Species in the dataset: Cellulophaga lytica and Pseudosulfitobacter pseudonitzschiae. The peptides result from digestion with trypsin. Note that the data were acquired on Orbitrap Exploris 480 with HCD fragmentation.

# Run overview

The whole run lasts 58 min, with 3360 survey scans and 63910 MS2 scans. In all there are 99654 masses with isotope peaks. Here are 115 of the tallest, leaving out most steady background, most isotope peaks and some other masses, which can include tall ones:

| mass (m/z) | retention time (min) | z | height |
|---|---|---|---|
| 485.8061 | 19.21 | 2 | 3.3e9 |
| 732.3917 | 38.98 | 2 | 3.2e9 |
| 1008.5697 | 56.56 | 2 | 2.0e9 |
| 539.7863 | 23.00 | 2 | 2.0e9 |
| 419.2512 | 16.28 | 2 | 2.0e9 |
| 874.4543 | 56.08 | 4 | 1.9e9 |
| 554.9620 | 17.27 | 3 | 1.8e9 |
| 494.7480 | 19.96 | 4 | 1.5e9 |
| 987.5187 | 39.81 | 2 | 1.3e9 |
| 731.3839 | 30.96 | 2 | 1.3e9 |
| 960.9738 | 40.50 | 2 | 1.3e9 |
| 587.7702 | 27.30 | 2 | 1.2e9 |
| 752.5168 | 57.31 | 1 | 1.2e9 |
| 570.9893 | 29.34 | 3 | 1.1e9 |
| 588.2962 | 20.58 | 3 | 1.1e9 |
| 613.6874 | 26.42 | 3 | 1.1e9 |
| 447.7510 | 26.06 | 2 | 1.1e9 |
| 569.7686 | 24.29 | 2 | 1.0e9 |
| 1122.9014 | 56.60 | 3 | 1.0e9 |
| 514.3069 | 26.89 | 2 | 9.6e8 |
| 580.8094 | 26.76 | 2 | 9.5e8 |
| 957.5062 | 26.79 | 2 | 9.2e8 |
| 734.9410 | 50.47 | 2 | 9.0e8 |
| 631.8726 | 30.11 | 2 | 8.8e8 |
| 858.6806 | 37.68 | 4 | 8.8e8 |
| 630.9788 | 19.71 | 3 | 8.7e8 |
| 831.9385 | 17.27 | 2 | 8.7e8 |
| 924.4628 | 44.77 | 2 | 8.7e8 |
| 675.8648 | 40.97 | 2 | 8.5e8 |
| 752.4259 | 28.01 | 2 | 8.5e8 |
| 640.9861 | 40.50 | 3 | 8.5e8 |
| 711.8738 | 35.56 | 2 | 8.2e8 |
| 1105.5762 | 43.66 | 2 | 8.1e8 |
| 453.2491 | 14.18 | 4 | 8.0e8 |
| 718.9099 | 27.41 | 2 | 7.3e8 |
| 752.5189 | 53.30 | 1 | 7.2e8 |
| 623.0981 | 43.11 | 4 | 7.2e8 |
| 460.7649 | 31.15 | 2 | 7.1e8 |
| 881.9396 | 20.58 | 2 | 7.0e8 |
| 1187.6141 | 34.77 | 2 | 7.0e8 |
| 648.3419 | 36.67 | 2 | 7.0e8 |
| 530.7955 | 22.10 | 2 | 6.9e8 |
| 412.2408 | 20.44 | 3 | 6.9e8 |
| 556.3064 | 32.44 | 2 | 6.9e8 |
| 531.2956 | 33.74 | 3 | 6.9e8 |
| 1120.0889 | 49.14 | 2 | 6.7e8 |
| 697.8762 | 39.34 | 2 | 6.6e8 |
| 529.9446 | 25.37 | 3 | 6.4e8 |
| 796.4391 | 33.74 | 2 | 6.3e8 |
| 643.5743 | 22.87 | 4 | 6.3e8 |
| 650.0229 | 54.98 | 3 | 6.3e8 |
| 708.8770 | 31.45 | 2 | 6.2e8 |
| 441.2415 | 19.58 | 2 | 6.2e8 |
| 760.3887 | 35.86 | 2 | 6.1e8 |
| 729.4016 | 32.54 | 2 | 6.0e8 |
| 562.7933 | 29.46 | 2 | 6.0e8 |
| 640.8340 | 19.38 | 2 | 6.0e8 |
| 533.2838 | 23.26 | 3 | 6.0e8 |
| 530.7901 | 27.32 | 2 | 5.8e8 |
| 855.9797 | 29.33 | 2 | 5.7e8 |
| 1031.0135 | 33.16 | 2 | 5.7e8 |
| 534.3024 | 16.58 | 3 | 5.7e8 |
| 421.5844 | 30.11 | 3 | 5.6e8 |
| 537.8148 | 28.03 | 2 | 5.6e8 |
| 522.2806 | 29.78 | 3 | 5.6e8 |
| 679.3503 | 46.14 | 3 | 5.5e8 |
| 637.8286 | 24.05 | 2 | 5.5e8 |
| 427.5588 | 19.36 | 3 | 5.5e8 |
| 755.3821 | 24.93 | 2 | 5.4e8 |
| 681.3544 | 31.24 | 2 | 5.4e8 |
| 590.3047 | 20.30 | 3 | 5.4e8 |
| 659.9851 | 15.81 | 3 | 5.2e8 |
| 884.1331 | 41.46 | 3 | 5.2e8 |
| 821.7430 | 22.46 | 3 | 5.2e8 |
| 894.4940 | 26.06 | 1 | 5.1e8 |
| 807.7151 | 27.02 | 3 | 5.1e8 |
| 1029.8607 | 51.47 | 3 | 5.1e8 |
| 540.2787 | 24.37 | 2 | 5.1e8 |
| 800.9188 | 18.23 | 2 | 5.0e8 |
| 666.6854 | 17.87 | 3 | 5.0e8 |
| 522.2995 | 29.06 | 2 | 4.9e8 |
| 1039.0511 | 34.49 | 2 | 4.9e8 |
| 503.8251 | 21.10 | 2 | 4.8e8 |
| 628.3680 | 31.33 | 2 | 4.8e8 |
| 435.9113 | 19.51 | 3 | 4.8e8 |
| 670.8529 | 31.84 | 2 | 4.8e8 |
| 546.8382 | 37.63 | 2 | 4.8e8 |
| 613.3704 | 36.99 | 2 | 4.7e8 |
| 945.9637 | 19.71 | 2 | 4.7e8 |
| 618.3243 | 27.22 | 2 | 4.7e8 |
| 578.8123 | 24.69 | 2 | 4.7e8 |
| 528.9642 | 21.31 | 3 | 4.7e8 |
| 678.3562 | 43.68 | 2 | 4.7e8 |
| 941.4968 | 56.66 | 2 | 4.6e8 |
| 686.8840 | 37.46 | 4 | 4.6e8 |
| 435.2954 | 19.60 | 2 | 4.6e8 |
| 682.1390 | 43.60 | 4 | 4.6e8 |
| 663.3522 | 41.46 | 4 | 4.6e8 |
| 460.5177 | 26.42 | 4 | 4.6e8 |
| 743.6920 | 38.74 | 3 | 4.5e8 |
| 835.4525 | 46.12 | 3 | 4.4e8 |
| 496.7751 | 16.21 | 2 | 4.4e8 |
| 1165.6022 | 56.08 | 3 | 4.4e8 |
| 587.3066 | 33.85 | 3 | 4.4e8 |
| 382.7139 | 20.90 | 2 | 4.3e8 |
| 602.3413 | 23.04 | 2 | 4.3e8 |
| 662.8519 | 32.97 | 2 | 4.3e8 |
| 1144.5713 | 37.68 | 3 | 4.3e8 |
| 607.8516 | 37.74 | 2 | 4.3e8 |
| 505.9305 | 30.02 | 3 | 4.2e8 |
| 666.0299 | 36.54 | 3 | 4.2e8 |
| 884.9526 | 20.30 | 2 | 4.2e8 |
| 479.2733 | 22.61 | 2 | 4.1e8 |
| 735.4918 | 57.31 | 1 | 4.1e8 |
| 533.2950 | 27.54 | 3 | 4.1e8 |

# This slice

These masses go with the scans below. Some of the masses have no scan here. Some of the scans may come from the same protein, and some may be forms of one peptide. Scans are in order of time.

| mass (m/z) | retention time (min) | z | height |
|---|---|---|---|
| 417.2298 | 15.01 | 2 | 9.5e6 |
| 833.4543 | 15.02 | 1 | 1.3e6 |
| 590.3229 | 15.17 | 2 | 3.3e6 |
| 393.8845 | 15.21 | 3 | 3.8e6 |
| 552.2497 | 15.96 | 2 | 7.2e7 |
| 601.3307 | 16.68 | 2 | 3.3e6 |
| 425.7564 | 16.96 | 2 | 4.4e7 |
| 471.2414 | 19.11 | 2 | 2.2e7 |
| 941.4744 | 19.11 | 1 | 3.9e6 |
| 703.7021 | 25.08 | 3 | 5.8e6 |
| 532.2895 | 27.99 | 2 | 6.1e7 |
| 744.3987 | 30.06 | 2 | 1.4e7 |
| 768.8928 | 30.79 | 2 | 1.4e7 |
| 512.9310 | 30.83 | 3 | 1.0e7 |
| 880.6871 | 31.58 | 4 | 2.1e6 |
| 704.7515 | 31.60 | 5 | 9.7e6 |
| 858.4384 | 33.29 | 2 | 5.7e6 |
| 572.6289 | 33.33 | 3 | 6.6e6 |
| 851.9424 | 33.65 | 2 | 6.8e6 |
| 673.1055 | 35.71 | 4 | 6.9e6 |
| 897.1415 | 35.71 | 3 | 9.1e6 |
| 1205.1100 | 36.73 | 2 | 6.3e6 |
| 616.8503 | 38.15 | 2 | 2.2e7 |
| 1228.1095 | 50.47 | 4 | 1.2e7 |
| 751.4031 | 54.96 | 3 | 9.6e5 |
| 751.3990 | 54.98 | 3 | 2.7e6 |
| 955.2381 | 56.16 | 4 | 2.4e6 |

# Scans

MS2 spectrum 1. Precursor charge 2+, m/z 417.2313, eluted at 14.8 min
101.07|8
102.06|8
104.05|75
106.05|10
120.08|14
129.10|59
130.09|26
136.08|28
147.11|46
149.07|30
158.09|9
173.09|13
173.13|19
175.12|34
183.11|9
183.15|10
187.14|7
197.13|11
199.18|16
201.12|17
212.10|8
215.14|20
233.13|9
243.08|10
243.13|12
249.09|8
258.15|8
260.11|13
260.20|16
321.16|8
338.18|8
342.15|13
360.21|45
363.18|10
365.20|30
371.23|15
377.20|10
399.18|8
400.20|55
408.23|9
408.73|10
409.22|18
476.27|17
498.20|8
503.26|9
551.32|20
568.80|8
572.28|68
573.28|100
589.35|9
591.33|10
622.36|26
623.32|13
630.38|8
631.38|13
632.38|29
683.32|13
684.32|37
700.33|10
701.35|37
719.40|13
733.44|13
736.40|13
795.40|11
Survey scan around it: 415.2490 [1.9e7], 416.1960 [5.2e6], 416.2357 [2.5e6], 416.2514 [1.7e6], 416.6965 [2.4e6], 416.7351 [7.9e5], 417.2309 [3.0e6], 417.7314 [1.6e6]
Peak assignments: 101.07 is imm Q, 129.10 is y1-H2O, 130.09 is y1-NH3, 136.08 is imm Y, 147.11 is y1, 212.10 is b2, 260.20 is y2, 360.21 is y6 2+, 371.23 is y3-NH3, 551.32 is y4, 622.36 is y5
Leading candidate: NPAYQLK - 0.98
From: Export-related chaperone CsaA (Celly_0133, F0RG08)

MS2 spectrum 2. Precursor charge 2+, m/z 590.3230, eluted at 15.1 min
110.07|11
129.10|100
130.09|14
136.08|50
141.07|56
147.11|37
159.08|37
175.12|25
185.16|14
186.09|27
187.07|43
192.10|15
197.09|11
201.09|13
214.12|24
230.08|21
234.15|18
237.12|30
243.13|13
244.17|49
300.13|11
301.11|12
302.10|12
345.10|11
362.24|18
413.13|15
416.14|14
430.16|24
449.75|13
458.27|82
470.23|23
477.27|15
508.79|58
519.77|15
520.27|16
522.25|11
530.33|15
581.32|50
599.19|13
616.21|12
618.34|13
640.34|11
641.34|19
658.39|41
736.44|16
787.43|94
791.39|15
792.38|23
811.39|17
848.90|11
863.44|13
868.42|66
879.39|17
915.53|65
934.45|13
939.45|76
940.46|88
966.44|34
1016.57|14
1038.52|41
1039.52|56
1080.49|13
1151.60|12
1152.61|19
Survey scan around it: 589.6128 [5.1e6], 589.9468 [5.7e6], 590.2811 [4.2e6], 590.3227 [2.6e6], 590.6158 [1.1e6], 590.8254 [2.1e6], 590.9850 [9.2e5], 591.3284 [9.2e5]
Peak assignments: 136.08 is imm Y, 175.12 is y1, 237.12 is a2, 449.75 is y7-NH3 2+, 458.27 is y7 2+, 508.79 is y8 2+, 522.25 is b4, 530.33 is y4, 581.32 is p-H2O 2+, 658.39 is y5, 787.43 is y6, 915.53 is y7, 1016.57 is y8
Leading candidate: YTKEQLLER - 0.99
From: Export-related chaperone CsaA (Celly_0133, F0RG08)
Further peaks fit a co-eluting peptide: ADDNAEIVAGGNYDKSK/3 at m/z 589.61, with 147.11 is y1, 187.07 is b2, 234.15 is y2, 302.10 is b3, 362.24 is y3, 416.14 is b4, 477.27 is y4, 811.39 is y7, 868.42 is y8, 939.45 is y9, 1038.52 is y10

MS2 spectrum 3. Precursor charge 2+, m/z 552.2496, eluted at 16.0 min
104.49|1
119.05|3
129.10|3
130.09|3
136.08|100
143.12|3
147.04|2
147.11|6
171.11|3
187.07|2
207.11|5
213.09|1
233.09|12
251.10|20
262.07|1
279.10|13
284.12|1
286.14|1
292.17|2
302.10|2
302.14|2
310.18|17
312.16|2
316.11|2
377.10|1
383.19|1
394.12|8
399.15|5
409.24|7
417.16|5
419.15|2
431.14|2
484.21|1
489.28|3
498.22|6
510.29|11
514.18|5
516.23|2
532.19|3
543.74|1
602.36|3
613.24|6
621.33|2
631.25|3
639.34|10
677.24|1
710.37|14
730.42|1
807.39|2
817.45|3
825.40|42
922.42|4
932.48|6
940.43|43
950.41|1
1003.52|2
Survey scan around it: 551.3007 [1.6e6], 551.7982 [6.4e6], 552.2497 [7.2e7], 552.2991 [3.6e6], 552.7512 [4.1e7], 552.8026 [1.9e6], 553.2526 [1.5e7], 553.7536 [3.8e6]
Peak assignments: nothing assigned
Leading candidate: unidentified

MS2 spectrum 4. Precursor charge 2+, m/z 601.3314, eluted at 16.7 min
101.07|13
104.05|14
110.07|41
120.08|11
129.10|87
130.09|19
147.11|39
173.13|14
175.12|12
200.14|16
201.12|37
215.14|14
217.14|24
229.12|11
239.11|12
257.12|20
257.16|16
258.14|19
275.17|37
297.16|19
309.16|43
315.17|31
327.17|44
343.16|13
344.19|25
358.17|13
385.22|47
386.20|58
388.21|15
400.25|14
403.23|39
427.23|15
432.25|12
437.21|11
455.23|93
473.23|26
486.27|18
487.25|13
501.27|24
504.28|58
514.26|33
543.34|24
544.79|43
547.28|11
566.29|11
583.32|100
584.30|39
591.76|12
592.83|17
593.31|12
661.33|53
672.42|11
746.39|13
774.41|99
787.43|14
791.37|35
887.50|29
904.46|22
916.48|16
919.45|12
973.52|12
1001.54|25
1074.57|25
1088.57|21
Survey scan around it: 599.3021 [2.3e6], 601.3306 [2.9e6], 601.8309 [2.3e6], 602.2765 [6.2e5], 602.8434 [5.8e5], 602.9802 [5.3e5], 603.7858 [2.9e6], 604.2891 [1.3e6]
Peak assignments: 129.10 is y1-H2O, 130.09 is y1-NH3, 147.11 is y1, 173.13 is a2, 201.12 is b2, 258.14 is y2-H2O, 297.16 is b3-H2O, 315.17 is b3, 343.16 is int(LND), 432.25 is y3, 501.27 is y8 2+, 544.79 is y9 2+, 547.28 is y4, 592.83 is p-NH3 2+, 661.33 is y5, 774.41 is y6, 887.50 is y7, 1001.54 is y8, 1088.57 is y9
Leading candidate: LSNILNDREK - 0.99
From: histidine kinase (Celly_0422, F0RID1)

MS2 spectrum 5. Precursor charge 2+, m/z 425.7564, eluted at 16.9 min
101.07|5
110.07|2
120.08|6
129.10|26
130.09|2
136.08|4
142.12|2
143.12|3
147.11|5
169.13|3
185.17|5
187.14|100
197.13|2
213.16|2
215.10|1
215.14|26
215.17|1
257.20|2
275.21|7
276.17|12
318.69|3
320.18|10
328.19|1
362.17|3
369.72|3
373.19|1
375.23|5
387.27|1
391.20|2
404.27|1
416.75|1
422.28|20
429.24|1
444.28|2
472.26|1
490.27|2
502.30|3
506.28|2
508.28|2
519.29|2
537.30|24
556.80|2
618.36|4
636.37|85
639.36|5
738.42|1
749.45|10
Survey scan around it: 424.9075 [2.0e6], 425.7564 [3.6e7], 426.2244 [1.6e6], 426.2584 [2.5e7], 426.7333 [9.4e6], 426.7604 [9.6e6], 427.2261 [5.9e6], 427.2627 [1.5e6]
Peak assignments: 120.08 is imm F, 129.10 is y1-H2O, 130.09 is y1-NH3, 147.11 is y1, 185.17 is int(LV-CO), 187.14 is a2, 197.13 is b2-H2O, 213.16 is int(LV), 215.10 is int(VD), 215.14 is b2, 257.20 is y2-H2O, 275.21 is y2, 276.17 is int(FK), 318.69 is y5 2+, 328.19 is int(LVD), 362.17 is int(VDF), 375.23 is y6 2+, 391.20 is int(DFK), 404.27 is y3-H2O, 416.75 is p-H2O 2+, 422.28 is y3, 429.24 is b4, 490.27 is int(VDFK), 519.29 is y4-H2O, 537.30 is y4, 618.36 is y5-H2O, 636.37 is y5, 749.45 is y6
Leading candidate: TLVDFKK - 0.99
From: ABC transporter ATPase (Celly_2606, F0R9S8)

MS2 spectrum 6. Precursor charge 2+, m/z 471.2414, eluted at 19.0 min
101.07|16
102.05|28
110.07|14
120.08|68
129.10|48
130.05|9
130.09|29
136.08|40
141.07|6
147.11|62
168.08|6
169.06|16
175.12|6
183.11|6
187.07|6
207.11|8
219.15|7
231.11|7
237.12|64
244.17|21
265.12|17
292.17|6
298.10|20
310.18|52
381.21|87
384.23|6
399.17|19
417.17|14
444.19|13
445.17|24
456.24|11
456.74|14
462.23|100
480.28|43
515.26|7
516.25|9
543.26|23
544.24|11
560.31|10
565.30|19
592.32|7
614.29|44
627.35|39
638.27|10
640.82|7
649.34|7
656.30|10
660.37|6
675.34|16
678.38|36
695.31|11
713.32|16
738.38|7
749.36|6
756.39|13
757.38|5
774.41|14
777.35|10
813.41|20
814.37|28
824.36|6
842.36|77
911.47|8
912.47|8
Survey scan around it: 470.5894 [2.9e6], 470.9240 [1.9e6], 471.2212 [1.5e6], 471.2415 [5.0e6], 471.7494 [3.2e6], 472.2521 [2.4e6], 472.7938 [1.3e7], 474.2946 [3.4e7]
Peak assignments: 101.07 is a1, 102.05 is imm E, 120.08 is imm F, 129.10 is y1-H2O, 130.09 is y1-NH3, 136.08 is imm Y, 147.11 is y1, 168.08 is b2-H2O, 169.06 is b2-NH3, 187.07 is int(GE), 292.17 is y2-H2O, 298.10 is b3-NH3, 310.18 is y2, 381.21 is y3, 444.19 is b4-H2O, 445.17 is b4-NH3, 462.23 is p-H2O 2+, 480.28 is y4, 543.26 is b5-H2O, 544.24 is b5-NH3, 614.29 is b6-H2O, 627.35 is y5, 738.38 is y6-H2O, 756.39 is y6, 777.35 is b7-H2O, 813.41 is y7
Leading candidate: QGEFVAYK - 0.99
From: ABC transporter ATPase (Celly_2606, F0R9S8)
Further peaks fit a co-eluting peptide: LNGTLHVDSAINR/3 at m/z 470.59, with 175.12 is y1, 560.31 is y5, 675.34 is y6, 774.41 is y7, 911.47 is y8

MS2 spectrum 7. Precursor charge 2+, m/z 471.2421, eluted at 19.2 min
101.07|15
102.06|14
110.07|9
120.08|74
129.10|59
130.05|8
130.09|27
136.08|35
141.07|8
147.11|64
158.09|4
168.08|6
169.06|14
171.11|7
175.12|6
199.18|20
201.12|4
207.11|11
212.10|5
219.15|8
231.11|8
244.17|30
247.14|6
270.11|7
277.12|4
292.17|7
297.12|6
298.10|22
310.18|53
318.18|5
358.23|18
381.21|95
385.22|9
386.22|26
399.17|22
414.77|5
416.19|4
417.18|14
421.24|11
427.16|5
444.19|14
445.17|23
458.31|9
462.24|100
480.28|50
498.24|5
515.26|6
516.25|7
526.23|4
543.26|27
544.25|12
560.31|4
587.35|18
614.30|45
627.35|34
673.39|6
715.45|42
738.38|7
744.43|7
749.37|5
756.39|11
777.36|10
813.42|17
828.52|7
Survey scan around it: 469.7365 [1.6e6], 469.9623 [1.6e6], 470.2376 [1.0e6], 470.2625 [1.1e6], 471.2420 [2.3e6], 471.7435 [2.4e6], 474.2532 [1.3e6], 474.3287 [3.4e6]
The same precursor as scan 6 and at about the same time. Recurring here: that scan's y1, y2, y3, y4, y5, y6 and y7.
Peak assignments: 101.07 is a1, 102.06 is imm E, 120.08 is imm F, 129.10 is y1-H2O, 130.09 is y1-NH3, 136.08 is imm Y, 147.11 is y1, 158.09 is a2, 168.08 is b2-H2O, 169.06 is b2-NH3, 171.11 is int(VA), 219.15 is int(FV-CO), 247.14 is int(FV), 277.12 is int(EF), 292.17 is y2-H2O, 297.12 is b3-H2O, 298.10 is b3-NH3, 310.18 is y2, 318.18 is int(FVA), 381.21 is y3, 444.19 is b4-H2O, 445.17 is b4-NH3, 462.24 is p-H2O 2+, 480.28 is y4, 543.26 is b5-H2O, 614.30 is b6-H2O, 627.35 is y5, 738.38 is y6-H2O, 756.39 is y6, 777.36 is b7-H2O, 813.42 is y7
Leading candidate: QGEFVAYK - 0.99
From: ABC transporter ATPase (Celly_2606, F0R9S8)

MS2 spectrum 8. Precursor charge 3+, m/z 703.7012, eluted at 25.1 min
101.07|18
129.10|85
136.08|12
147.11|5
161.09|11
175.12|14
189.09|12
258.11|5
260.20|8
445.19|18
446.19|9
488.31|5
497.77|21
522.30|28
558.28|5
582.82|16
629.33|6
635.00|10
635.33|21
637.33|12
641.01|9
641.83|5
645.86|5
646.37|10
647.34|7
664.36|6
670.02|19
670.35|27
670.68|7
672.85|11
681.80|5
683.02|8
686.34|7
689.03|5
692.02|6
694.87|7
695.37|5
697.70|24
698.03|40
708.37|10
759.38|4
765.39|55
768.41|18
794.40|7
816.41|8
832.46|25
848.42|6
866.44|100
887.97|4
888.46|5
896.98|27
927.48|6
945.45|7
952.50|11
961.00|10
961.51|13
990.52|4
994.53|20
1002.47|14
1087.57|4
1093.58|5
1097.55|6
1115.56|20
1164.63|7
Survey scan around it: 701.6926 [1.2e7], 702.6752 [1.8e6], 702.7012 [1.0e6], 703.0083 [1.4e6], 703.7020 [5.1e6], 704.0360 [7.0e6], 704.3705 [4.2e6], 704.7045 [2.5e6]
Peak assignments: 101.07 is imm Q, 136.08 is imm Y, 161.09 is a2, 175.12 is y1, 189.09 is b2, 258.11 is int(QE), 446.19 is b4, 497.77 is y9 2+, 522.30 is y4, 582.82 is y11 2+, 637.33 is y5, 641.01 is y17 3+, 647.34 is y12 2+, 670.02 is y18 3+, 670.35 is y18 3+ iso1, 672.85 is b12 2+, 695.37 is y13-NH3 2+, 697.70 is p-H2O 3+, 698.03 is p-NH3 3+, 708.37 is y6, 765.39 is y7, 768.41 is y14 2+, 794.40 is b15 2+, 816.41 is b7, 832.46 is y15 2+, 866.44 is y8, 887.97 is y16-H2O 2+, 888.46 is y16-NH3 2+, 896.98 is y16 2+, 945.45 is b8, 952.50 is y17-NH3 2+, 961.00 is y17 2+, 994.53 is y9, 1002.47 is b9, 1087.57 is a10, 1097.55 is b10-H2O, 1115.56 is b10
Leading candidate: TSQEKEIEGLKTGADAYIR - 0.99
From: histidine kinase (Celly_0422, F0RID1)

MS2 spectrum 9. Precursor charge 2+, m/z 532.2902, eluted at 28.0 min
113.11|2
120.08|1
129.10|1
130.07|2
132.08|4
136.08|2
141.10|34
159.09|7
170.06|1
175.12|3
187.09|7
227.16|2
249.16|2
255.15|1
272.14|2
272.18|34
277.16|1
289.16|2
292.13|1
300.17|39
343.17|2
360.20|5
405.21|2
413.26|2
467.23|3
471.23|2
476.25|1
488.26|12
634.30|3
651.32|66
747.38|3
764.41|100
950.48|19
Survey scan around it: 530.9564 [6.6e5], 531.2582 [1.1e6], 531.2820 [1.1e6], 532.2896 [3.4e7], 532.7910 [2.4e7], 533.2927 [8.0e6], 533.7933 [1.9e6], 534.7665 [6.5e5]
Peak assignments: 136.08 is imm Y, 159.09 is imm W, 175.12 is y1, 249.16 is int(IY-CO), 272.18 is a2, 277.16 is int(IY), 289.16 is y2, 292.13 is int(YQ), 300.17 is b2, 343.17 is y3-NH3, 360.20 is y3, 405.21 is int(IYQ), 413.26 is b3, 467.23 is y7-NH3 2+, 471.23 is y4-NH3, 476.25 is int(IYQA), 488.26 is y4, 634.30 is y5-NH3, 651.32 is y5, 747.38 is y6-NH3, 764.41 is y6, 950.48 is y7
Leading candidate: IWIYQANR - 0.99
From: ABC transporter ATPase (Celly_2606, F0R9S8)

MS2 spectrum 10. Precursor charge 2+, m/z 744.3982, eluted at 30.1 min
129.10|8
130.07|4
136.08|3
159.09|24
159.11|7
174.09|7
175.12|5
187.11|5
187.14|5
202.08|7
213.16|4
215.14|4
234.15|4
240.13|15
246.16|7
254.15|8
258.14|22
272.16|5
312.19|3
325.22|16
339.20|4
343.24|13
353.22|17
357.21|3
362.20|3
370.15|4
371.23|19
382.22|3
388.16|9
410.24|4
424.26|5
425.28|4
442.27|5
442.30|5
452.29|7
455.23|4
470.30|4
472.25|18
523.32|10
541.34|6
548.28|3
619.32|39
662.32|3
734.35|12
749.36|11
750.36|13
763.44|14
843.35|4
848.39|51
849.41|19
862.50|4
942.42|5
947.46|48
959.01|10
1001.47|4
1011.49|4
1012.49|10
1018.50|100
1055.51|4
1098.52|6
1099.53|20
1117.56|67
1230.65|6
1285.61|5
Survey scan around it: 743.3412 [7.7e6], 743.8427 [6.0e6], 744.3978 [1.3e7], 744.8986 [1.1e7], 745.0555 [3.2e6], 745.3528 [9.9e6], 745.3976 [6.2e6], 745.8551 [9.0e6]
Peak assignments: 129.10 is a2, 175.12 is y1, 187.14 is int(TI-CO), 213.16 is int(IV), 215.14 is int(TI), 240.13 is b3-H2O, 246.16 is y2, 254.15 is int(GTI-H2O), 258.14 is b3, 272.16 is int(GTI), 343.24 is a4, 353.22 is b4-H2O, 371.23 is b4, 452.29 is b5-H2O, 455.23 is y4-NH3, 470.30 is b5, 472.25 is y4, 523.32 is b6-H2O, 541.34 is b6, 619.32 is y5, 734.35 is y6, 848.39 is y7, 947.46 is y8, 1001.47 is y9-NH3, 1018.50 is y9, 1117.56 is y10, 1230.65 is y11
Leading candidate: VGTIVAVNDFPEAR - 0.99
From: Export-related chaperone CsaA (Celly_0133, F0RG08)

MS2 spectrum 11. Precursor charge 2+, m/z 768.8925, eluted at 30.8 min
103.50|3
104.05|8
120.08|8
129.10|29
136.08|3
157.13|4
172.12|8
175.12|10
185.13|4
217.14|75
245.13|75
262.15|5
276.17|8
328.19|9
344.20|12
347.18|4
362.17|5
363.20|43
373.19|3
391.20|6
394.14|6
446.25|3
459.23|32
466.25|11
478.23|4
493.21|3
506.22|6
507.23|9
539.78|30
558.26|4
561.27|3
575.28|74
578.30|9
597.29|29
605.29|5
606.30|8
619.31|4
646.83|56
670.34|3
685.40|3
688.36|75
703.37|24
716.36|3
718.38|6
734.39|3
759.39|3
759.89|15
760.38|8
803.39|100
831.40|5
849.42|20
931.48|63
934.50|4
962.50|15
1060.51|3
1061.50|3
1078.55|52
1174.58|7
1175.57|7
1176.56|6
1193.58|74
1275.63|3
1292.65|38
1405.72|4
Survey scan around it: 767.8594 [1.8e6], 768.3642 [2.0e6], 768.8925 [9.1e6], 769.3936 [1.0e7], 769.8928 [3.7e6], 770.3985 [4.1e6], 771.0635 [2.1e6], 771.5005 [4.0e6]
Peak assignments: 104.05 is imm M, 120.08 is imm F, 175.12 is y1, 217.14 is a2, 245.13 is b2, 262.15 is y2, 276.17 is int(FK), 328.19 is int(LVD), 344.20 is b3, 362.17 is int(VDF), 363.20 is y3, 391.20 is int(DFK), 459.23 is b4, 466.25 is y8 2+, 478.23 is y4, 506.22 is int(DFKD), 539.78 is y9 2+, 558.26 is y5-NH3, 575.28 is y5, 578.30 is a5, 597.29 is y10 2+, 606.30 is b5, 646.83 is y11 2+, 688.36 is y6, 703.37 is y12 2+, 734.39 is b6, 759.89 is p-H2O 2+, 760.38 is p-NH3 2+, 803.39 is y7, 831.40 is b7-H2O, 849.42 is b7, 931.48 is y8, 934.50 is a8, 962.50 is b8, 1078.55 is y9, 1174.58 is b10, 1175.57 is y10-H2O, 1176.56 is y10-NH3, 1193.58 is y10, 1275.63 is b11, 1292.65 is y11
Leading candidate: MLVDFKDLPDTSR - 0.99
From: ABC transporter ATPase (Celly_2606, F0R9S8)

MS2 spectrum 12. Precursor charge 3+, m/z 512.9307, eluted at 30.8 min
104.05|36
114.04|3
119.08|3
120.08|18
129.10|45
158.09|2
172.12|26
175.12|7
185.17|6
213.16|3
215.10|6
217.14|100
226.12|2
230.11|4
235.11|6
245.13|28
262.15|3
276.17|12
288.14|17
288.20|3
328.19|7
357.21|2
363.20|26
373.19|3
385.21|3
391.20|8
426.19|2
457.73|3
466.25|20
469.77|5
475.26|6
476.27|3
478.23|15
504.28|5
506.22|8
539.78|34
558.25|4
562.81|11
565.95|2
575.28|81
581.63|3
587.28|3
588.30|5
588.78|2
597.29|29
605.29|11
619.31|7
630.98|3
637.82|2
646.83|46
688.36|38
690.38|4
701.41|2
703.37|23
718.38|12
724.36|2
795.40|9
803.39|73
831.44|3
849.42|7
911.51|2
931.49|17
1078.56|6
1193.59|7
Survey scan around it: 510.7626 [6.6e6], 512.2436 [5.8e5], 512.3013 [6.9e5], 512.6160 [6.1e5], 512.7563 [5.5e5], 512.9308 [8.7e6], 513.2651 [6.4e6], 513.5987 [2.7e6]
Same neutral mass as scan 11, at another charge and at about the same time. Shared peaks include that scan's y8, y8 2+, y9, y9 2+, y10, y10 2+, y11 2+ and y12 2+.
Peak assignments: 104.05 is imm M, 120.08 is imm F, 158.09 is y1-NH3, 175.12 is y1, 185.17 is int(LV-CO), 213.16 is int(LV), 215.10 is int(VD), 217.14 is a2, 245.13 is b2, 262.15 is y2, 276.17 is int(FK), 288.14 is y5 2+, 328.19 is int(LVD), 357.21 is int(KDL), 363.20 is y3, 391.20 is int(DFK), 457.73 is y8-NH3 2+, 466.25 is y8 2+, 475.26 is int(LVDF), 478.23 is y4, 504.28 is int(FKDL), 506.22 is int(DFKD), 539.78 is y9 2+, 558.25 is y5-NH3, 575.28 is y5, 588.78 is y10-NH3 2+, 597.29 is y10 2+, 637.82 is y11-H2O 2+, 646.83 is y11 2+, 688.36 is y6, 703.37 is y12 2+, 803.39 is y7, 849.42 is b7, 931.49 is y8, 1078.56 is y9, 1193.59 is y10
Leading candidate: MLVDFKDLPDTSR - 0.99
From: ABC transporter ATPase (Celly_2606, F0R9S8)

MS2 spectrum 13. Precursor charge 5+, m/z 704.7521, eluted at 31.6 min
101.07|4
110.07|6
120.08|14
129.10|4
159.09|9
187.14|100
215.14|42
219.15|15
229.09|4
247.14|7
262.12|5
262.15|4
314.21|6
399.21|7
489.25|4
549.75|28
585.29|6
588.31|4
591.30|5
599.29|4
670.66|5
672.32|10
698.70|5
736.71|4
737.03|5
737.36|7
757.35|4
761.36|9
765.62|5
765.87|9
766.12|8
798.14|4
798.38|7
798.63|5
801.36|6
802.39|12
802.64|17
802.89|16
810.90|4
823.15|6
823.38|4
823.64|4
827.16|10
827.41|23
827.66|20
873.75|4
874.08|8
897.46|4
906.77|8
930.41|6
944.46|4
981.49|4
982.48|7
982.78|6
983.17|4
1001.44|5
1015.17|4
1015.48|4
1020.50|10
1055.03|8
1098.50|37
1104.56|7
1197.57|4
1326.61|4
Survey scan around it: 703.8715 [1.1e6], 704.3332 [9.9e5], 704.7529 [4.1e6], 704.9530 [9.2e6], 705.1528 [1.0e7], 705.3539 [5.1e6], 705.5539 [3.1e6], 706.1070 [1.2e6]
Peak assignments: 110.07 is imm H, 120.08 is imm F, 159.09 is imm W, 187.14 is a2, 215.14 is b2, 219.15 is int(VF-CO), 229.09 is int(NN), 247.14 is int(VF), 262.12 is int(FN), 262.15 is y2, 314.21 is b3, 399.21 is y3, 489.25 is int(FNNL), 549.75 is y9 2+, 585.29 is y4, 599.29 is y10 2+, 672.32 is y5, 801.36 is y6, 873.75 is y21 3+, 874.08 is y21 3+ iso1, 906.77 is y22 3+, 930.41 is y7, 944.46 is y23 3+, 982.48 is y24 3+, 1001.44 is y8, 1020.50 is y25 3+, 1098.50 is y9, 1197.57 is y10, 1326.61 is y11
Leading candidate: TIVFNNLVANKHEYLNHWEVPAEESWHSR - 0.99
From: ABC transporter ATPase (Celly_2606, F0R9S8)

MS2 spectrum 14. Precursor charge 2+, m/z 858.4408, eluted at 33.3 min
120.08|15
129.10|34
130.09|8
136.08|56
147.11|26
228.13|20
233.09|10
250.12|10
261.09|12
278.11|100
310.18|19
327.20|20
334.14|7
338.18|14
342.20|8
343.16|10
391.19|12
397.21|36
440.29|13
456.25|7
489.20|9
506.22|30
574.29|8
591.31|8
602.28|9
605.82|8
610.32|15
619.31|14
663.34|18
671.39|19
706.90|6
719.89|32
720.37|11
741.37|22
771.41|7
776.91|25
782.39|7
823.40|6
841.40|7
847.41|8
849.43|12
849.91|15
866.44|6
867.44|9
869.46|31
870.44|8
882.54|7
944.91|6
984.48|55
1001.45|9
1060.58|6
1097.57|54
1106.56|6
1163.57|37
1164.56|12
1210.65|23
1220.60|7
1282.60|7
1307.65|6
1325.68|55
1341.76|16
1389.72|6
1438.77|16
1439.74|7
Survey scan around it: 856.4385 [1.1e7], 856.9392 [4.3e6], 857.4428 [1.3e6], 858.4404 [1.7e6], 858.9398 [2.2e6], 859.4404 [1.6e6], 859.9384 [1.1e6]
Peak assignments: 129.10 is y1-H2O, 130.09 is y1-NH3, 136.08 is imm Y, 147.11 is y1, 228.13 is int(NI), 250.12 is a2, 261.09 is b2-NH3, 278.11 is b2, 310.18 is y2, 342.20 is int(IDL), 391.19 is b3, 397.21 is y3, 456.25 is int(NIDL), 489.20 is b4-NH3, 506.22 is b4, 591.31 is a5, 602.28 is b5-NH3, 605.82 is y10 2+, 610.32 is y5, 619.31 is b5, 663.34 is y11 2+, 719.89 is y12 2+, 741.37 is y6, 776.91 is y13 2+, 849.43 is p-H2O 2+, 869.46 is y7, 984.48 is y8, 1097.57 is y9, 1106.56 is b9, 1210.65 is y10, 1220.60 is b10, 1307.65 is y11-H2O, 1325.68 is y11, 1438.77 is y12
Leading candidate: YNIDLLDKMNVSYK - 0.99
From: ABC transporter ATPase (Celly_2606, F0R9S8)

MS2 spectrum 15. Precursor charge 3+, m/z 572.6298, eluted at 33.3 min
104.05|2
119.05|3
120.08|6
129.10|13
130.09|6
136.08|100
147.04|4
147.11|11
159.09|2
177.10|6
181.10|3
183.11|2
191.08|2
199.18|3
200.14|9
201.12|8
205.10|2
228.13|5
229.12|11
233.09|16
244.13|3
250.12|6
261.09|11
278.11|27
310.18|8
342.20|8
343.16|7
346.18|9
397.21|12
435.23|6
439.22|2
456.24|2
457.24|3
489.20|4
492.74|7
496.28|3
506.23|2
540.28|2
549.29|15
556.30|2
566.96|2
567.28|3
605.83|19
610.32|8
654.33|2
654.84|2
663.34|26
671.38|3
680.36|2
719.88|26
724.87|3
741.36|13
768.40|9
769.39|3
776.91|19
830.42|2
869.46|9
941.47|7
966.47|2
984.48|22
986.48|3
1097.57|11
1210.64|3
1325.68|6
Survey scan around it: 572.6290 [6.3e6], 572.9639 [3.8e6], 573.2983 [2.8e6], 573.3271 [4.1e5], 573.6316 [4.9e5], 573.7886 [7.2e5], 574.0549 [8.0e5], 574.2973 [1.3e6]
The same neutral mass as scan 14, in a different charge state and at about the same time. Recurring here: that scan's y8, y9, y10, y10 2+, y11, y11 2+, y12 2+ and y13 2+.
Peak assignments: 104.05 is imm M, 129.10 is y1-H2O, 130.09 is y1-NH3, 136.08 is imm Y, 147.11 is y1, 200.14 is int(NI-CO), 201.12 is int(ID-CO), 228.13 is int(NI), 229.12 is int(ID), 244.13 is int(DK), 250.12 is a2, 261.09 is b2-NH3, 278.11 is b2, 310.18 is y2, 342.20 is int(IDL), 343.16 is int(NID), 397.21 is y3, 435.23 is y7 2+, 489.20 is b4-NH3, 492.74 is y8 2+, 496.28 is y4, 506.23 is b4, 540.28 is y9-H2O 2+, 549.29 is y9 2+, 566.96 is p-NH3 3+, 605.83 is y10 2+, 610.32 is y5, 654.33 is y11-H2O 2+, 654.84 is y11-H2O 2+ iso1, 663.34 is y11 2+, 719.88 is y12 2+, 741.36 is y6, 768.40 is y13-NH3 2+, 776.91 is y13 2+, 869.46 is y7, 966.47 is y8-H2O, 984.48 is y8, 1097.57 is y9, 1210.64 is y10, 1325.68 is y11
Leading candidate: YNIDLLDKMNVSYK - 0.99
From: ABC transporter ATPase (Celly_2606, F0R9S8)

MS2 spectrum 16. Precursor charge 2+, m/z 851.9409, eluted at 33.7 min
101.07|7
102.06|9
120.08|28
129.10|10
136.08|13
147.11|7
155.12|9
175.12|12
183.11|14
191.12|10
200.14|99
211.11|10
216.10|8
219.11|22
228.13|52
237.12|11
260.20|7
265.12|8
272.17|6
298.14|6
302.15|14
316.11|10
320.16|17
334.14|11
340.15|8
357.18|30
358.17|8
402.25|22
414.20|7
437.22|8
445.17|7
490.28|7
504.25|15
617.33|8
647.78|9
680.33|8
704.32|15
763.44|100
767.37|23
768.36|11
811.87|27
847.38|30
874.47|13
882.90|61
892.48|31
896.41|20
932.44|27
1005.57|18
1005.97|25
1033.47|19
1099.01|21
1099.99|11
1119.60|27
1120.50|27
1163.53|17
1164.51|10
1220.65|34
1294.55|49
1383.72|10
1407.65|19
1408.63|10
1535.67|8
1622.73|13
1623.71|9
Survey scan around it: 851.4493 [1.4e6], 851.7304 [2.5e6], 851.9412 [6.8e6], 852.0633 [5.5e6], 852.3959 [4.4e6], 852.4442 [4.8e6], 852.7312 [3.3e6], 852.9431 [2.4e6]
Peak assignments: 102.06 is imm E, 120.08 is imm F, 129.10 is y1-H2O, 136.08 is imm Y, 147.11 is y1, 191.12 is a2, 219.11 is b2, 260.20 is y2, 302.15 is b3-H2O, 320.16 is b3, 357.18 is int(NLE), 504.25 is int(PGSYV), 617.33 is int(PGSYVL), 763.44 is y7, 874.47 is y8-H2O, 892.48 is y8, 1005.57 is y9, 1119.60 is y10, 1163.53 is b11-H2O, 1164.51 is b11-NH3, 1220.65 is y11, 1383.72 is y12
Leading candidate: FATYTNLEPGSYVLK - 0.99
From: histidine kinase (Celly_0422, F0RID1)

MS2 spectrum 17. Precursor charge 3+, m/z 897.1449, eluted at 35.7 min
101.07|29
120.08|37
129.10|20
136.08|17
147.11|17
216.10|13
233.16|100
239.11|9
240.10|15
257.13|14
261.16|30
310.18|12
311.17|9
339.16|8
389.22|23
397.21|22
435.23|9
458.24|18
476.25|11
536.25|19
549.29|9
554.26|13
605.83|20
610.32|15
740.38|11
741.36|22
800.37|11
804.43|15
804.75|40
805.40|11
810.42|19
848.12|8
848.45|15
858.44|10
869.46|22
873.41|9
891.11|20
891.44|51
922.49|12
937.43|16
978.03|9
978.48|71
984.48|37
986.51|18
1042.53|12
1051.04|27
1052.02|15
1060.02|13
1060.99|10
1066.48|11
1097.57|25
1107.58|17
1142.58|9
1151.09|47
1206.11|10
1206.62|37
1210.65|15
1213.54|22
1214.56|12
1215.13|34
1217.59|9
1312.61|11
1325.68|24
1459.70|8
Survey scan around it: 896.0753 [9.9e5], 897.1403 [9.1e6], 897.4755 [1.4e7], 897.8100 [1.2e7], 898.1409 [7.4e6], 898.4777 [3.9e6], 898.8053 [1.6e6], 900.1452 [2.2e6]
Against scan 15, this peptide measures about 973.55 Da heavier. Recurring here: scan 15's y7, y7 2+, y8, y9, y9 2+, y10, y10 2+ and y11.
Peak assignments: 101.07 is imm Q, 120.08 is imm F, 129.10 is y1-H2O, 136.08 is imm Y, 147.11 is y1, 216.10 is int(QS), 233.16 is a2, 261.16 is b2, 310.18 is y2, 389.22 is b3, 397.21 is y3, 435.23 is y7 2+, 458.24 is b4-H2O, 476.25 is b4, 549.29 is y9 2+, 605.83 is y10 2+, 610.32 is y5, 740.38 is b12 2+, 741.36 is y6, 810.42 is y20 3+, 858.44 is y14 2+, 869.46 is y7, 922.49 is y15 2+, 984.48 is y8, 986.51 is y16 2+, 1042.53 is y17-NH3 2+, 1051.04 is y17 2+, 1097.57 is y9, 1107.58 is y18 2+, 1142.58 is y19-NH3 2+, 1151.09 is y19 2+, 1206.11 is y20-H2O 2+, 1206.62 is y20-NH3 2+, 1210.65 is y10, 1215.13 is y20 2+, 1325.68 is y11
Leading candidate: FIQSLEQKYNIDLLDKMNVSYK - 0.90
From: ABC transporter ATPase (Celly_2606, F0R9S8)

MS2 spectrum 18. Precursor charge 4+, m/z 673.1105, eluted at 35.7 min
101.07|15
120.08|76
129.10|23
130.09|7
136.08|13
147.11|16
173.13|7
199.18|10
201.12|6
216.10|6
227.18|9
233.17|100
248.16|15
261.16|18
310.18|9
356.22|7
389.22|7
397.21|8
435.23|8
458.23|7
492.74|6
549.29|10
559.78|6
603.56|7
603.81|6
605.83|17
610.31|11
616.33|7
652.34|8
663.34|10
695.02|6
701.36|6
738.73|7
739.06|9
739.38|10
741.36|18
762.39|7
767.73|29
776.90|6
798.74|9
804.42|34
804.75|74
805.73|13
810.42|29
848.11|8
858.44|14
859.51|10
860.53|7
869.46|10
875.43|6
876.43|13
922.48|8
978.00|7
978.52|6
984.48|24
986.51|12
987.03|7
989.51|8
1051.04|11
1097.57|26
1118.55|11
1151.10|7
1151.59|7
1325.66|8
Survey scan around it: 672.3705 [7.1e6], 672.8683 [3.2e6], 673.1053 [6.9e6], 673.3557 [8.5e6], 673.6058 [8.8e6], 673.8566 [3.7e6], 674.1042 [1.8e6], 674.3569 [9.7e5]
Same neutral mass as scan 17, at another charge and at about the same time. The peaks in common include that scan's y10 2+, y11, y14 2+, y15 2+, y16 2+, y17 2+, y19 2+ and y20 3+.
Peak assignments: 101.07 is imm Q, 120.08 is imm F, 129.10 is y1-H2O, 130.09 is y1-NH3, 136.08 is imm Y, 147.11 is y1, 173.13 is int(SL-CO), 199.18 is int(LL-CO), 201.12 is int(SL), 216.10 is int(QS), 227.18 is int(LL), 233.17 is a2, 261.16 is b2, 310.18 is y2, 389.22 is b3, 397.21 is y3, 435.23 is y7 2+, 458.23 is b4-H2O, 492.74 is y8 2+, 549.29 is y9 2+, 605.83 is y10 2+, 610.31 is y5, 663.34 is y11 2+, 701.36 is b6-NH3, 738.73 is y18 3+, 741.36 is y6, 767.73 is y19 3+, 776.90 is y13 2+, 810.42 is y20 3+, 848.11 is y21 3+, 858.44 is y14 2+, 869.46 is y7, 922.48 is y15 2+, 978.00 is y16-NH3 2+, 984.48 is y8, 986.51 is y16 2+, 1051.04 is y17 2+, 1097.57 is y9, 1151.10 is y19 2+, 1325.66 is y11
Leading candidate: FIQSLEQKYNIDLLDKMNVSYK - 0.90
From: ABC transporter ATPase (Celly_2606, F0R9S8)

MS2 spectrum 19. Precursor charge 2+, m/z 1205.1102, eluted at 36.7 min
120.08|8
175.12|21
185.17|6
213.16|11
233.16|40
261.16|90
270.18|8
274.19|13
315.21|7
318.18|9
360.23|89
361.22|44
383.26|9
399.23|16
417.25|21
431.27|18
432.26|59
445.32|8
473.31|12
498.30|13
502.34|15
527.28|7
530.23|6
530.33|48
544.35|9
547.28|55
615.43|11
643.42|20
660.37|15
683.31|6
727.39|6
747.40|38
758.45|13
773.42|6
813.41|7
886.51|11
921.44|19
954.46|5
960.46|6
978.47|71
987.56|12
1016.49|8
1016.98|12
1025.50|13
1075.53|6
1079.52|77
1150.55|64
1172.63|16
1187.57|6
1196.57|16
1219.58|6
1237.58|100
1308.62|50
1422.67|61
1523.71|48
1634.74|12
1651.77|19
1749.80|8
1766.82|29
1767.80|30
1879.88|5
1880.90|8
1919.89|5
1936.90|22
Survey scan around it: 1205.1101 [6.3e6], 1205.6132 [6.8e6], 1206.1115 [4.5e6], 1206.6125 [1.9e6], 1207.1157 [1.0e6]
Peak assignments: 120.08 is imm F, 175.12 is y1, 185.17 is int(IV-CO), 213.16 is int(IV), 233.16 is a2, 261.16 is b2, 270.18 is int(VLG), 274.19 is y2, 360.23 is b3, 361.22 is y3, 383.26 is int(IVLG), 399.23 is int(LGLD), 432.26 is y4, 445.32 is a4, 473.31 is b4, 502.34 is a5, 530.33 is b5, 547.28 is y5, 615.43 is a6, 643.42 is b6, 660.37 is y6, 747.40 is y7, 758.45 is b7, 886.51 is b8, 921.44 is y8, 960.46 is y9-H2O, 978.47 is y9, 987.56 is b9, 1016.49 is y20-H2O 2+, 1016.98 is y20-NH3 2+, 1025.50 is y20 2+, 1079.52 is y10, 1150.55 is y11, 1172.63 is b11, 1219.58 is y12-H2O, 1237.58 is y12, 1308.62 is y13, 1422.67 is y14, 1523.71 is y15, 1634.74 is y16-NH3, 1651.77 is y16, 1766.82 is y17, 1879.88 is y18, 1919.89 is y19-NH3, 1936.90 is y19
Leading candidate: FIVLGLDQTNASATGC[+71.0371]SIDASVR - 0.90
From: ABC transporter ATPase (Celly_2606, F0R9S8)

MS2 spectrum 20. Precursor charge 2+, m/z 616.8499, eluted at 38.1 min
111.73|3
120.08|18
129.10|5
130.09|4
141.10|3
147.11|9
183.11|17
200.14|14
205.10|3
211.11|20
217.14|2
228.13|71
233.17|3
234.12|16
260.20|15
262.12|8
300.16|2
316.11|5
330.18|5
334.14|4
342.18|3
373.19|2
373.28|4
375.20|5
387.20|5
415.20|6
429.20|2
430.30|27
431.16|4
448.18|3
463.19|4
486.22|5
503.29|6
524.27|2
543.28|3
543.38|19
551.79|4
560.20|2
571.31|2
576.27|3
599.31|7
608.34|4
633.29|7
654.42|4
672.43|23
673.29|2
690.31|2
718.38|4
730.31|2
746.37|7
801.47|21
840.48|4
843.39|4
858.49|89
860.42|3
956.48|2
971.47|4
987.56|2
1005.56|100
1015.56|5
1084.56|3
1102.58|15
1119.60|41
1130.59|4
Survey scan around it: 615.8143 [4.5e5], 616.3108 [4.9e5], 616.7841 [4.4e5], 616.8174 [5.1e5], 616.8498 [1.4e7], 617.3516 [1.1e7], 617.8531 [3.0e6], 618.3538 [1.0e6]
Peak assignments: 120.08 is imm F, 129.10 is y1-H2O, 130.09 is y1-NH3, 147.11 is y1, 200.14 is a2, 205.10 is int(FG), 211.11 is b2-NH3, 228.13 is b2, 234.12 is int(NF-CO), 260.20 is y2, 262.12 is int(NF), 300.16 is int(EIG), 316.11 is int(GEE), 334.14 is int(FGE), 373.28 is y3, 375.20 is b3, 415.20 is b4-NH3, 429.20 is int(GEEI), 430.30 is y4, 448.18 is int(NFGE), 463.19 is int(FGEE), 503.29 is y9 2+, 543.38 is y5, 551.79 is y10-NH3 2+, 608.34 is p-NH3 2+, 654.42 is y6-H2O, 672.43 is y6, 673.29 is b6-NH3, 690.31 is b6, 801.47 is y7, 840.48 is y8-H2O, 843.39 is b8-NH3, 858.49 is y8, 860.42 is b8, 956.48 is b9-NH3, 987.56 is y9-H2O, 1005.56 is y9, 1102.58 is y10-NH3, 1119.60 is y10
Leading candidate: INFGEEIGILK - 0.99
From: Export-related chaperone CsaA (Celly_0133, F0RG08)

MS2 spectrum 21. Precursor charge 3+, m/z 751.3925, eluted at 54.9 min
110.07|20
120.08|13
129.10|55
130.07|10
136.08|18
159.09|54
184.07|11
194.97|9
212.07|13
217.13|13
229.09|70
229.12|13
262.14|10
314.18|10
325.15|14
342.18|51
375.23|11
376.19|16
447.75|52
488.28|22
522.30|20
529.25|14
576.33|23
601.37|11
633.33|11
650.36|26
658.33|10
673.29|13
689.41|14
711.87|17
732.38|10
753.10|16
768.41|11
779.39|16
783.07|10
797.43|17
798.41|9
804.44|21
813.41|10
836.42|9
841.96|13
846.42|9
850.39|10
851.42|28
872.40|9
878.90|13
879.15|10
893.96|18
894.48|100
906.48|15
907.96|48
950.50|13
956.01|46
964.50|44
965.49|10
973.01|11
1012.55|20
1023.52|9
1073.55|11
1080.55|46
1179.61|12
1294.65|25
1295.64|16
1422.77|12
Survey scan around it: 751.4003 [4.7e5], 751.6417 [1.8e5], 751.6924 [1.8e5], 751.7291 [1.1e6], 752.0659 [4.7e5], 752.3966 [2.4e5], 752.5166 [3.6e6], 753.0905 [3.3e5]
Peak assignments: 120.08 is imm F, 212.07 is b2-NH3, 229.09 is b2, 229.12 is int(VE), 314.18 is a3, 325.15 is b3-NH3, 342.18 is b3, 375.23 is y3, 376.19 is int(VEF), 447.75 is y7 2+, 522.30 is y4, 633.33 is y5-NH3, 650.36 is y5, 711.87 is y12 2+, 768.41 is y13 2+, 797.43 is y6, 813.41 is b7-NH3, 841.96 is y14 2+, 894.48 is y7, 906.48 is y15 2+, 956.01 is y16 2+, 1012.55 is y17 2+, 1023.52 is y8, 1073.55 is b9, 1080.55 is y9, 1179.61 is y10, 1294.65 is y11
Leading candidate: NNIVEFLKDVGEPFQFLSR - 0.90
From: histidine kinase (Celly_0422, F0RID1)

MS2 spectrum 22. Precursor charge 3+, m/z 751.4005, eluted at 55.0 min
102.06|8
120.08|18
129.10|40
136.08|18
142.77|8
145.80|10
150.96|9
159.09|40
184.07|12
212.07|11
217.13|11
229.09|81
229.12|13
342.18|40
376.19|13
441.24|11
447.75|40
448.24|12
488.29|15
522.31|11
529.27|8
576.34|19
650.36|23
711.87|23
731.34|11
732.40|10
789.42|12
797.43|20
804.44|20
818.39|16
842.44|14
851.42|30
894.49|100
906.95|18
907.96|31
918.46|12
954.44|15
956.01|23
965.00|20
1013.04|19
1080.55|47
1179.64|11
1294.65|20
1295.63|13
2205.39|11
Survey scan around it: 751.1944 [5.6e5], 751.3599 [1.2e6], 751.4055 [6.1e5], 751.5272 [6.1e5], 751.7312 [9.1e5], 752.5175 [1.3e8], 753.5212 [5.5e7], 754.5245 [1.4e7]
The same precursor as scan 21 and at about the same time. Recurring here: scan 21's y5, y6, y7, y7 2+, y9, y11, y12 2+ and y16 2+.
Peak assignments: 102.06 is imm E, 120.08 is imm F, 212.07 is b2-NH3, 229.09 is b2, 229.12 is int(VE), 342.18 is b3, 376.19 is int(VEF), 441.24 is b4, 447.75 is y7 2+, 522.31 is y4, 650.36 is y5, 711.87 is y12 2+, 797.43 is y6, 894.49 is y7, 956.01 is y16 2+, 1080.55 is y9, 1294.65 is y11
Leading candidate: NNIVEFLKDVGEPFQFLSR - 0.99
From: histidine kinase (Celly_0422, F0RID1)

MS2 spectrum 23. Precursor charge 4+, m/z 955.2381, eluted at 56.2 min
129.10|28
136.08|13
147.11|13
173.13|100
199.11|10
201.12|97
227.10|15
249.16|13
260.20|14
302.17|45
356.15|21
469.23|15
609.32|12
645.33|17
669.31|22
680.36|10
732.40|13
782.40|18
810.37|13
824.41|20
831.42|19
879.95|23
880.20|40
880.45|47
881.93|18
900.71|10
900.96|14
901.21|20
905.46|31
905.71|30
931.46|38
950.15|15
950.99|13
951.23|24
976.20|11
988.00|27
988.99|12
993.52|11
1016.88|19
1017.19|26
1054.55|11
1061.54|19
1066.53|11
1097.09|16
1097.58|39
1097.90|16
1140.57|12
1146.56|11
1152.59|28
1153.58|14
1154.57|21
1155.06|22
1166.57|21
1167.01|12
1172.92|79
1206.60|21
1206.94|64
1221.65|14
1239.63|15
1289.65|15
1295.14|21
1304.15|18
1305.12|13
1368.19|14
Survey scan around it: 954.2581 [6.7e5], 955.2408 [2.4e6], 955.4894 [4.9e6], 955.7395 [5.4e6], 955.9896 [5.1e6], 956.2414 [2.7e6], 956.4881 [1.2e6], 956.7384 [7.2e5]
Peak assignments: 129.10 is y1-H2O, 136.08 is imm Y, 147.11 is y1, 173.13 is a2, 199.11 is int(TP), 201.12 is b2, 227.10 is int(PE), 260.20 is y2, 302.17 is b3, 356.15 is int(PEE), 469.23 is int(PEEL), 609.32 is y5, 645.33 is y12 2+, 669.31 is int(PEELAE), 680.36 is y6, 824.41 is y15 2+, 879.95 is y32 4+, 880.20 is y32 4+ iso1, 880.45 is y32 4+ iso2, 881.93 is y16 2+, 931.46 is y17 2+, 950.15 is y26 3+, 950.99 is p-NH3 4+, 951.23 is p-NH3 4+ iso1, 988.00 is y18 2+, 1054.55 is y29 3+, 1061.54 is y19 2+, 1140.57 is y31 3+, 1152.59 is y11, 1154.57 is y21 2+, 1172.92 is y32 3+, 1206.60 is y33 3+, 1206.94 is y33 3+ iso1, 1239.63 is y23 2+, 1289.65 is y12, 1295.14 is y24-H2O 2+, 1304.15 is y24 2+, 1368.19 is y25 2+
Leading candidate: SLTPEELAEIKEGLDAFIVDWTAHGSNLTAGYEIK - 0.99
From: ABC transporter ATPase (Celly_2606, F0R9S8)

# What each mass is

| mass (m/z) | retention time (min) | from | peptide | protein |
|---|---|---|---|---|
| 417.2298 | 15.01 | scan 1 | NPAYQLK | Export-related chaperone CsaA (F0RG08) |
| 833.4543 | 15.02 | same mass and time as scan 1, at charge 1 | NPAYQLK | Export-related chaperone CsaA (F0RG08) |
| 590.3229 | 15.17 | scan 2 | YTKEQLLER | Export-related chaperone CsaA (F0RG08) |
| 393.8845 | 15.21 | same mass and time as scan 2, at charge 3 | YTKEQLLER | Export-related chaperone CsaA (F0RG08) |
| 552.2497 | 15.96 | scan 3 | unlabelled | - |
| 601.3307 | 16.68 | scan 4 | LSNILNDREK | histidine kinase (F0RID1) |
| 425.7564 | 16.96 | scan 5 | TLVDFKK | ABC transporter ATPase (F0R9S8) |
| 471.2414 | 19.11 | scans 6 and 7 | QGEFVAYK | ABC transporter ATPase (F0R9S8) |
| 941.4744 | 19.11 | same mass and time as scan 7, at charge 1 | QGEFVAYK | ABC transporter ATPase (F0R9S8) |
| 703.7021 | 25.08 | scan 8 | TSQEKEIEGLKTGADAYIR | histidine kinase (F0RID1) |
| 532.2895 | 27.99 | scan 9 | IWIYQANR | ABC transporter ATPase (F0R9S8) |
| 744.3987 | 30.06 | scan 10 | VGTIVAVNDFPEAR | Export-related chaperone CsaA (F0RG08) |
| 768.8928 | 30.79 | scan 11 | MLVDFKDLPDTSR | ABC transporter ATPase (F0R9S8) |
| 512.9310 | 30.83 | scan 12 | MLVDFKDLPDTSR | ABC transporter ATPase (F0R9S8) |
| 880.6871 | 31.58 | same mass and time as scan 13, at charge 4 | TIVFNNLVANKHEYLNHWEVPAEESWHSR | ABC transporter ATPase (F0R9S8) |
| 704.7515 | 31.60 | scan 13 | TIVFNNLVANKHEYLNHWEVPAEESWHSR | ABC transporter ATPase (F0R9S8) |
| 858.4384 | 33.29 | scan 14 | YNIDLLDKMNVSYK | ABC transporter ATPase (F0R9S8) |
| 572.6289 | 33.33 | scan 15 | YNIDLLDKMNVSYK | ABC transporter ATPase (F0R9S8) |
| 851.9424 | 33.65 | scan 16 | FATYTNLEPGSYVLK | histidine kinase (F0RID1) |
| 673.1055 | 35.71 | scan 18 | FIQSLEQKYNIDLLDKMNVSYK | ABC transporter ATPase (F0R9S8) |
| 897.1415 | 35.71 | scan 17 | FIQSLEQKYNIDLLDKMNVSYK | ABC transporter ATPase (F0R9S8) |
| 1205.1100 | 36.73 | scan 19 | FIVLGLDQTNASATGC[+71.0371]SIDASVR | ABC transporter ATPase (F0R9S8) |
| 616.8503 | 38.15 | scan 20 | INFGEEIGILK | Export-related chaperone CsaA (F0RG08) |
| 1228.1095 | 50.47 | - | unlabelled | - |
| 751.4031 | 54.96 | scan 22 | NNIVEFLKDVGEPFQFLSR | histidine kinase (F0RID1) |
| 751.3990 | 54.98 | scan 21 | NNIVEFLKDVGEPFQFLSR | histidine kinase (F0RID1) |
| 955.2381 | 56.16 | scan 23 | SLTPEELAEIKEGLDAFIVDWTAHGSNLTAGYEIK | ABC transporter ATPase (F0R9S8) |

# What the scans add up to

- Scans 1, 2, 10 and 20: 4 peptides of Export-related chaperone CsaA (Celly_0133, F0RG08). These scans cover residues 17-48 and 57-65 of its 112 residues.
- Scans 4, 8, 16, 21 and 22: 4 peptides of histidine kinase (Celly_0422, F0RID1). These scans cover residues 798-812, 965-983, 1262-1280 and 1292-1301 of its 1436 residues.
- Scans 5, 6, 7, 9, 11, 12, 13, 14, 15, 17, 18, 19 and 23: 9 peptides of ABC transporter ATPase (Celly_2606, F0R9S8). These scans cover residues 1-56, 60-119 and 130-158 of its 160 residues.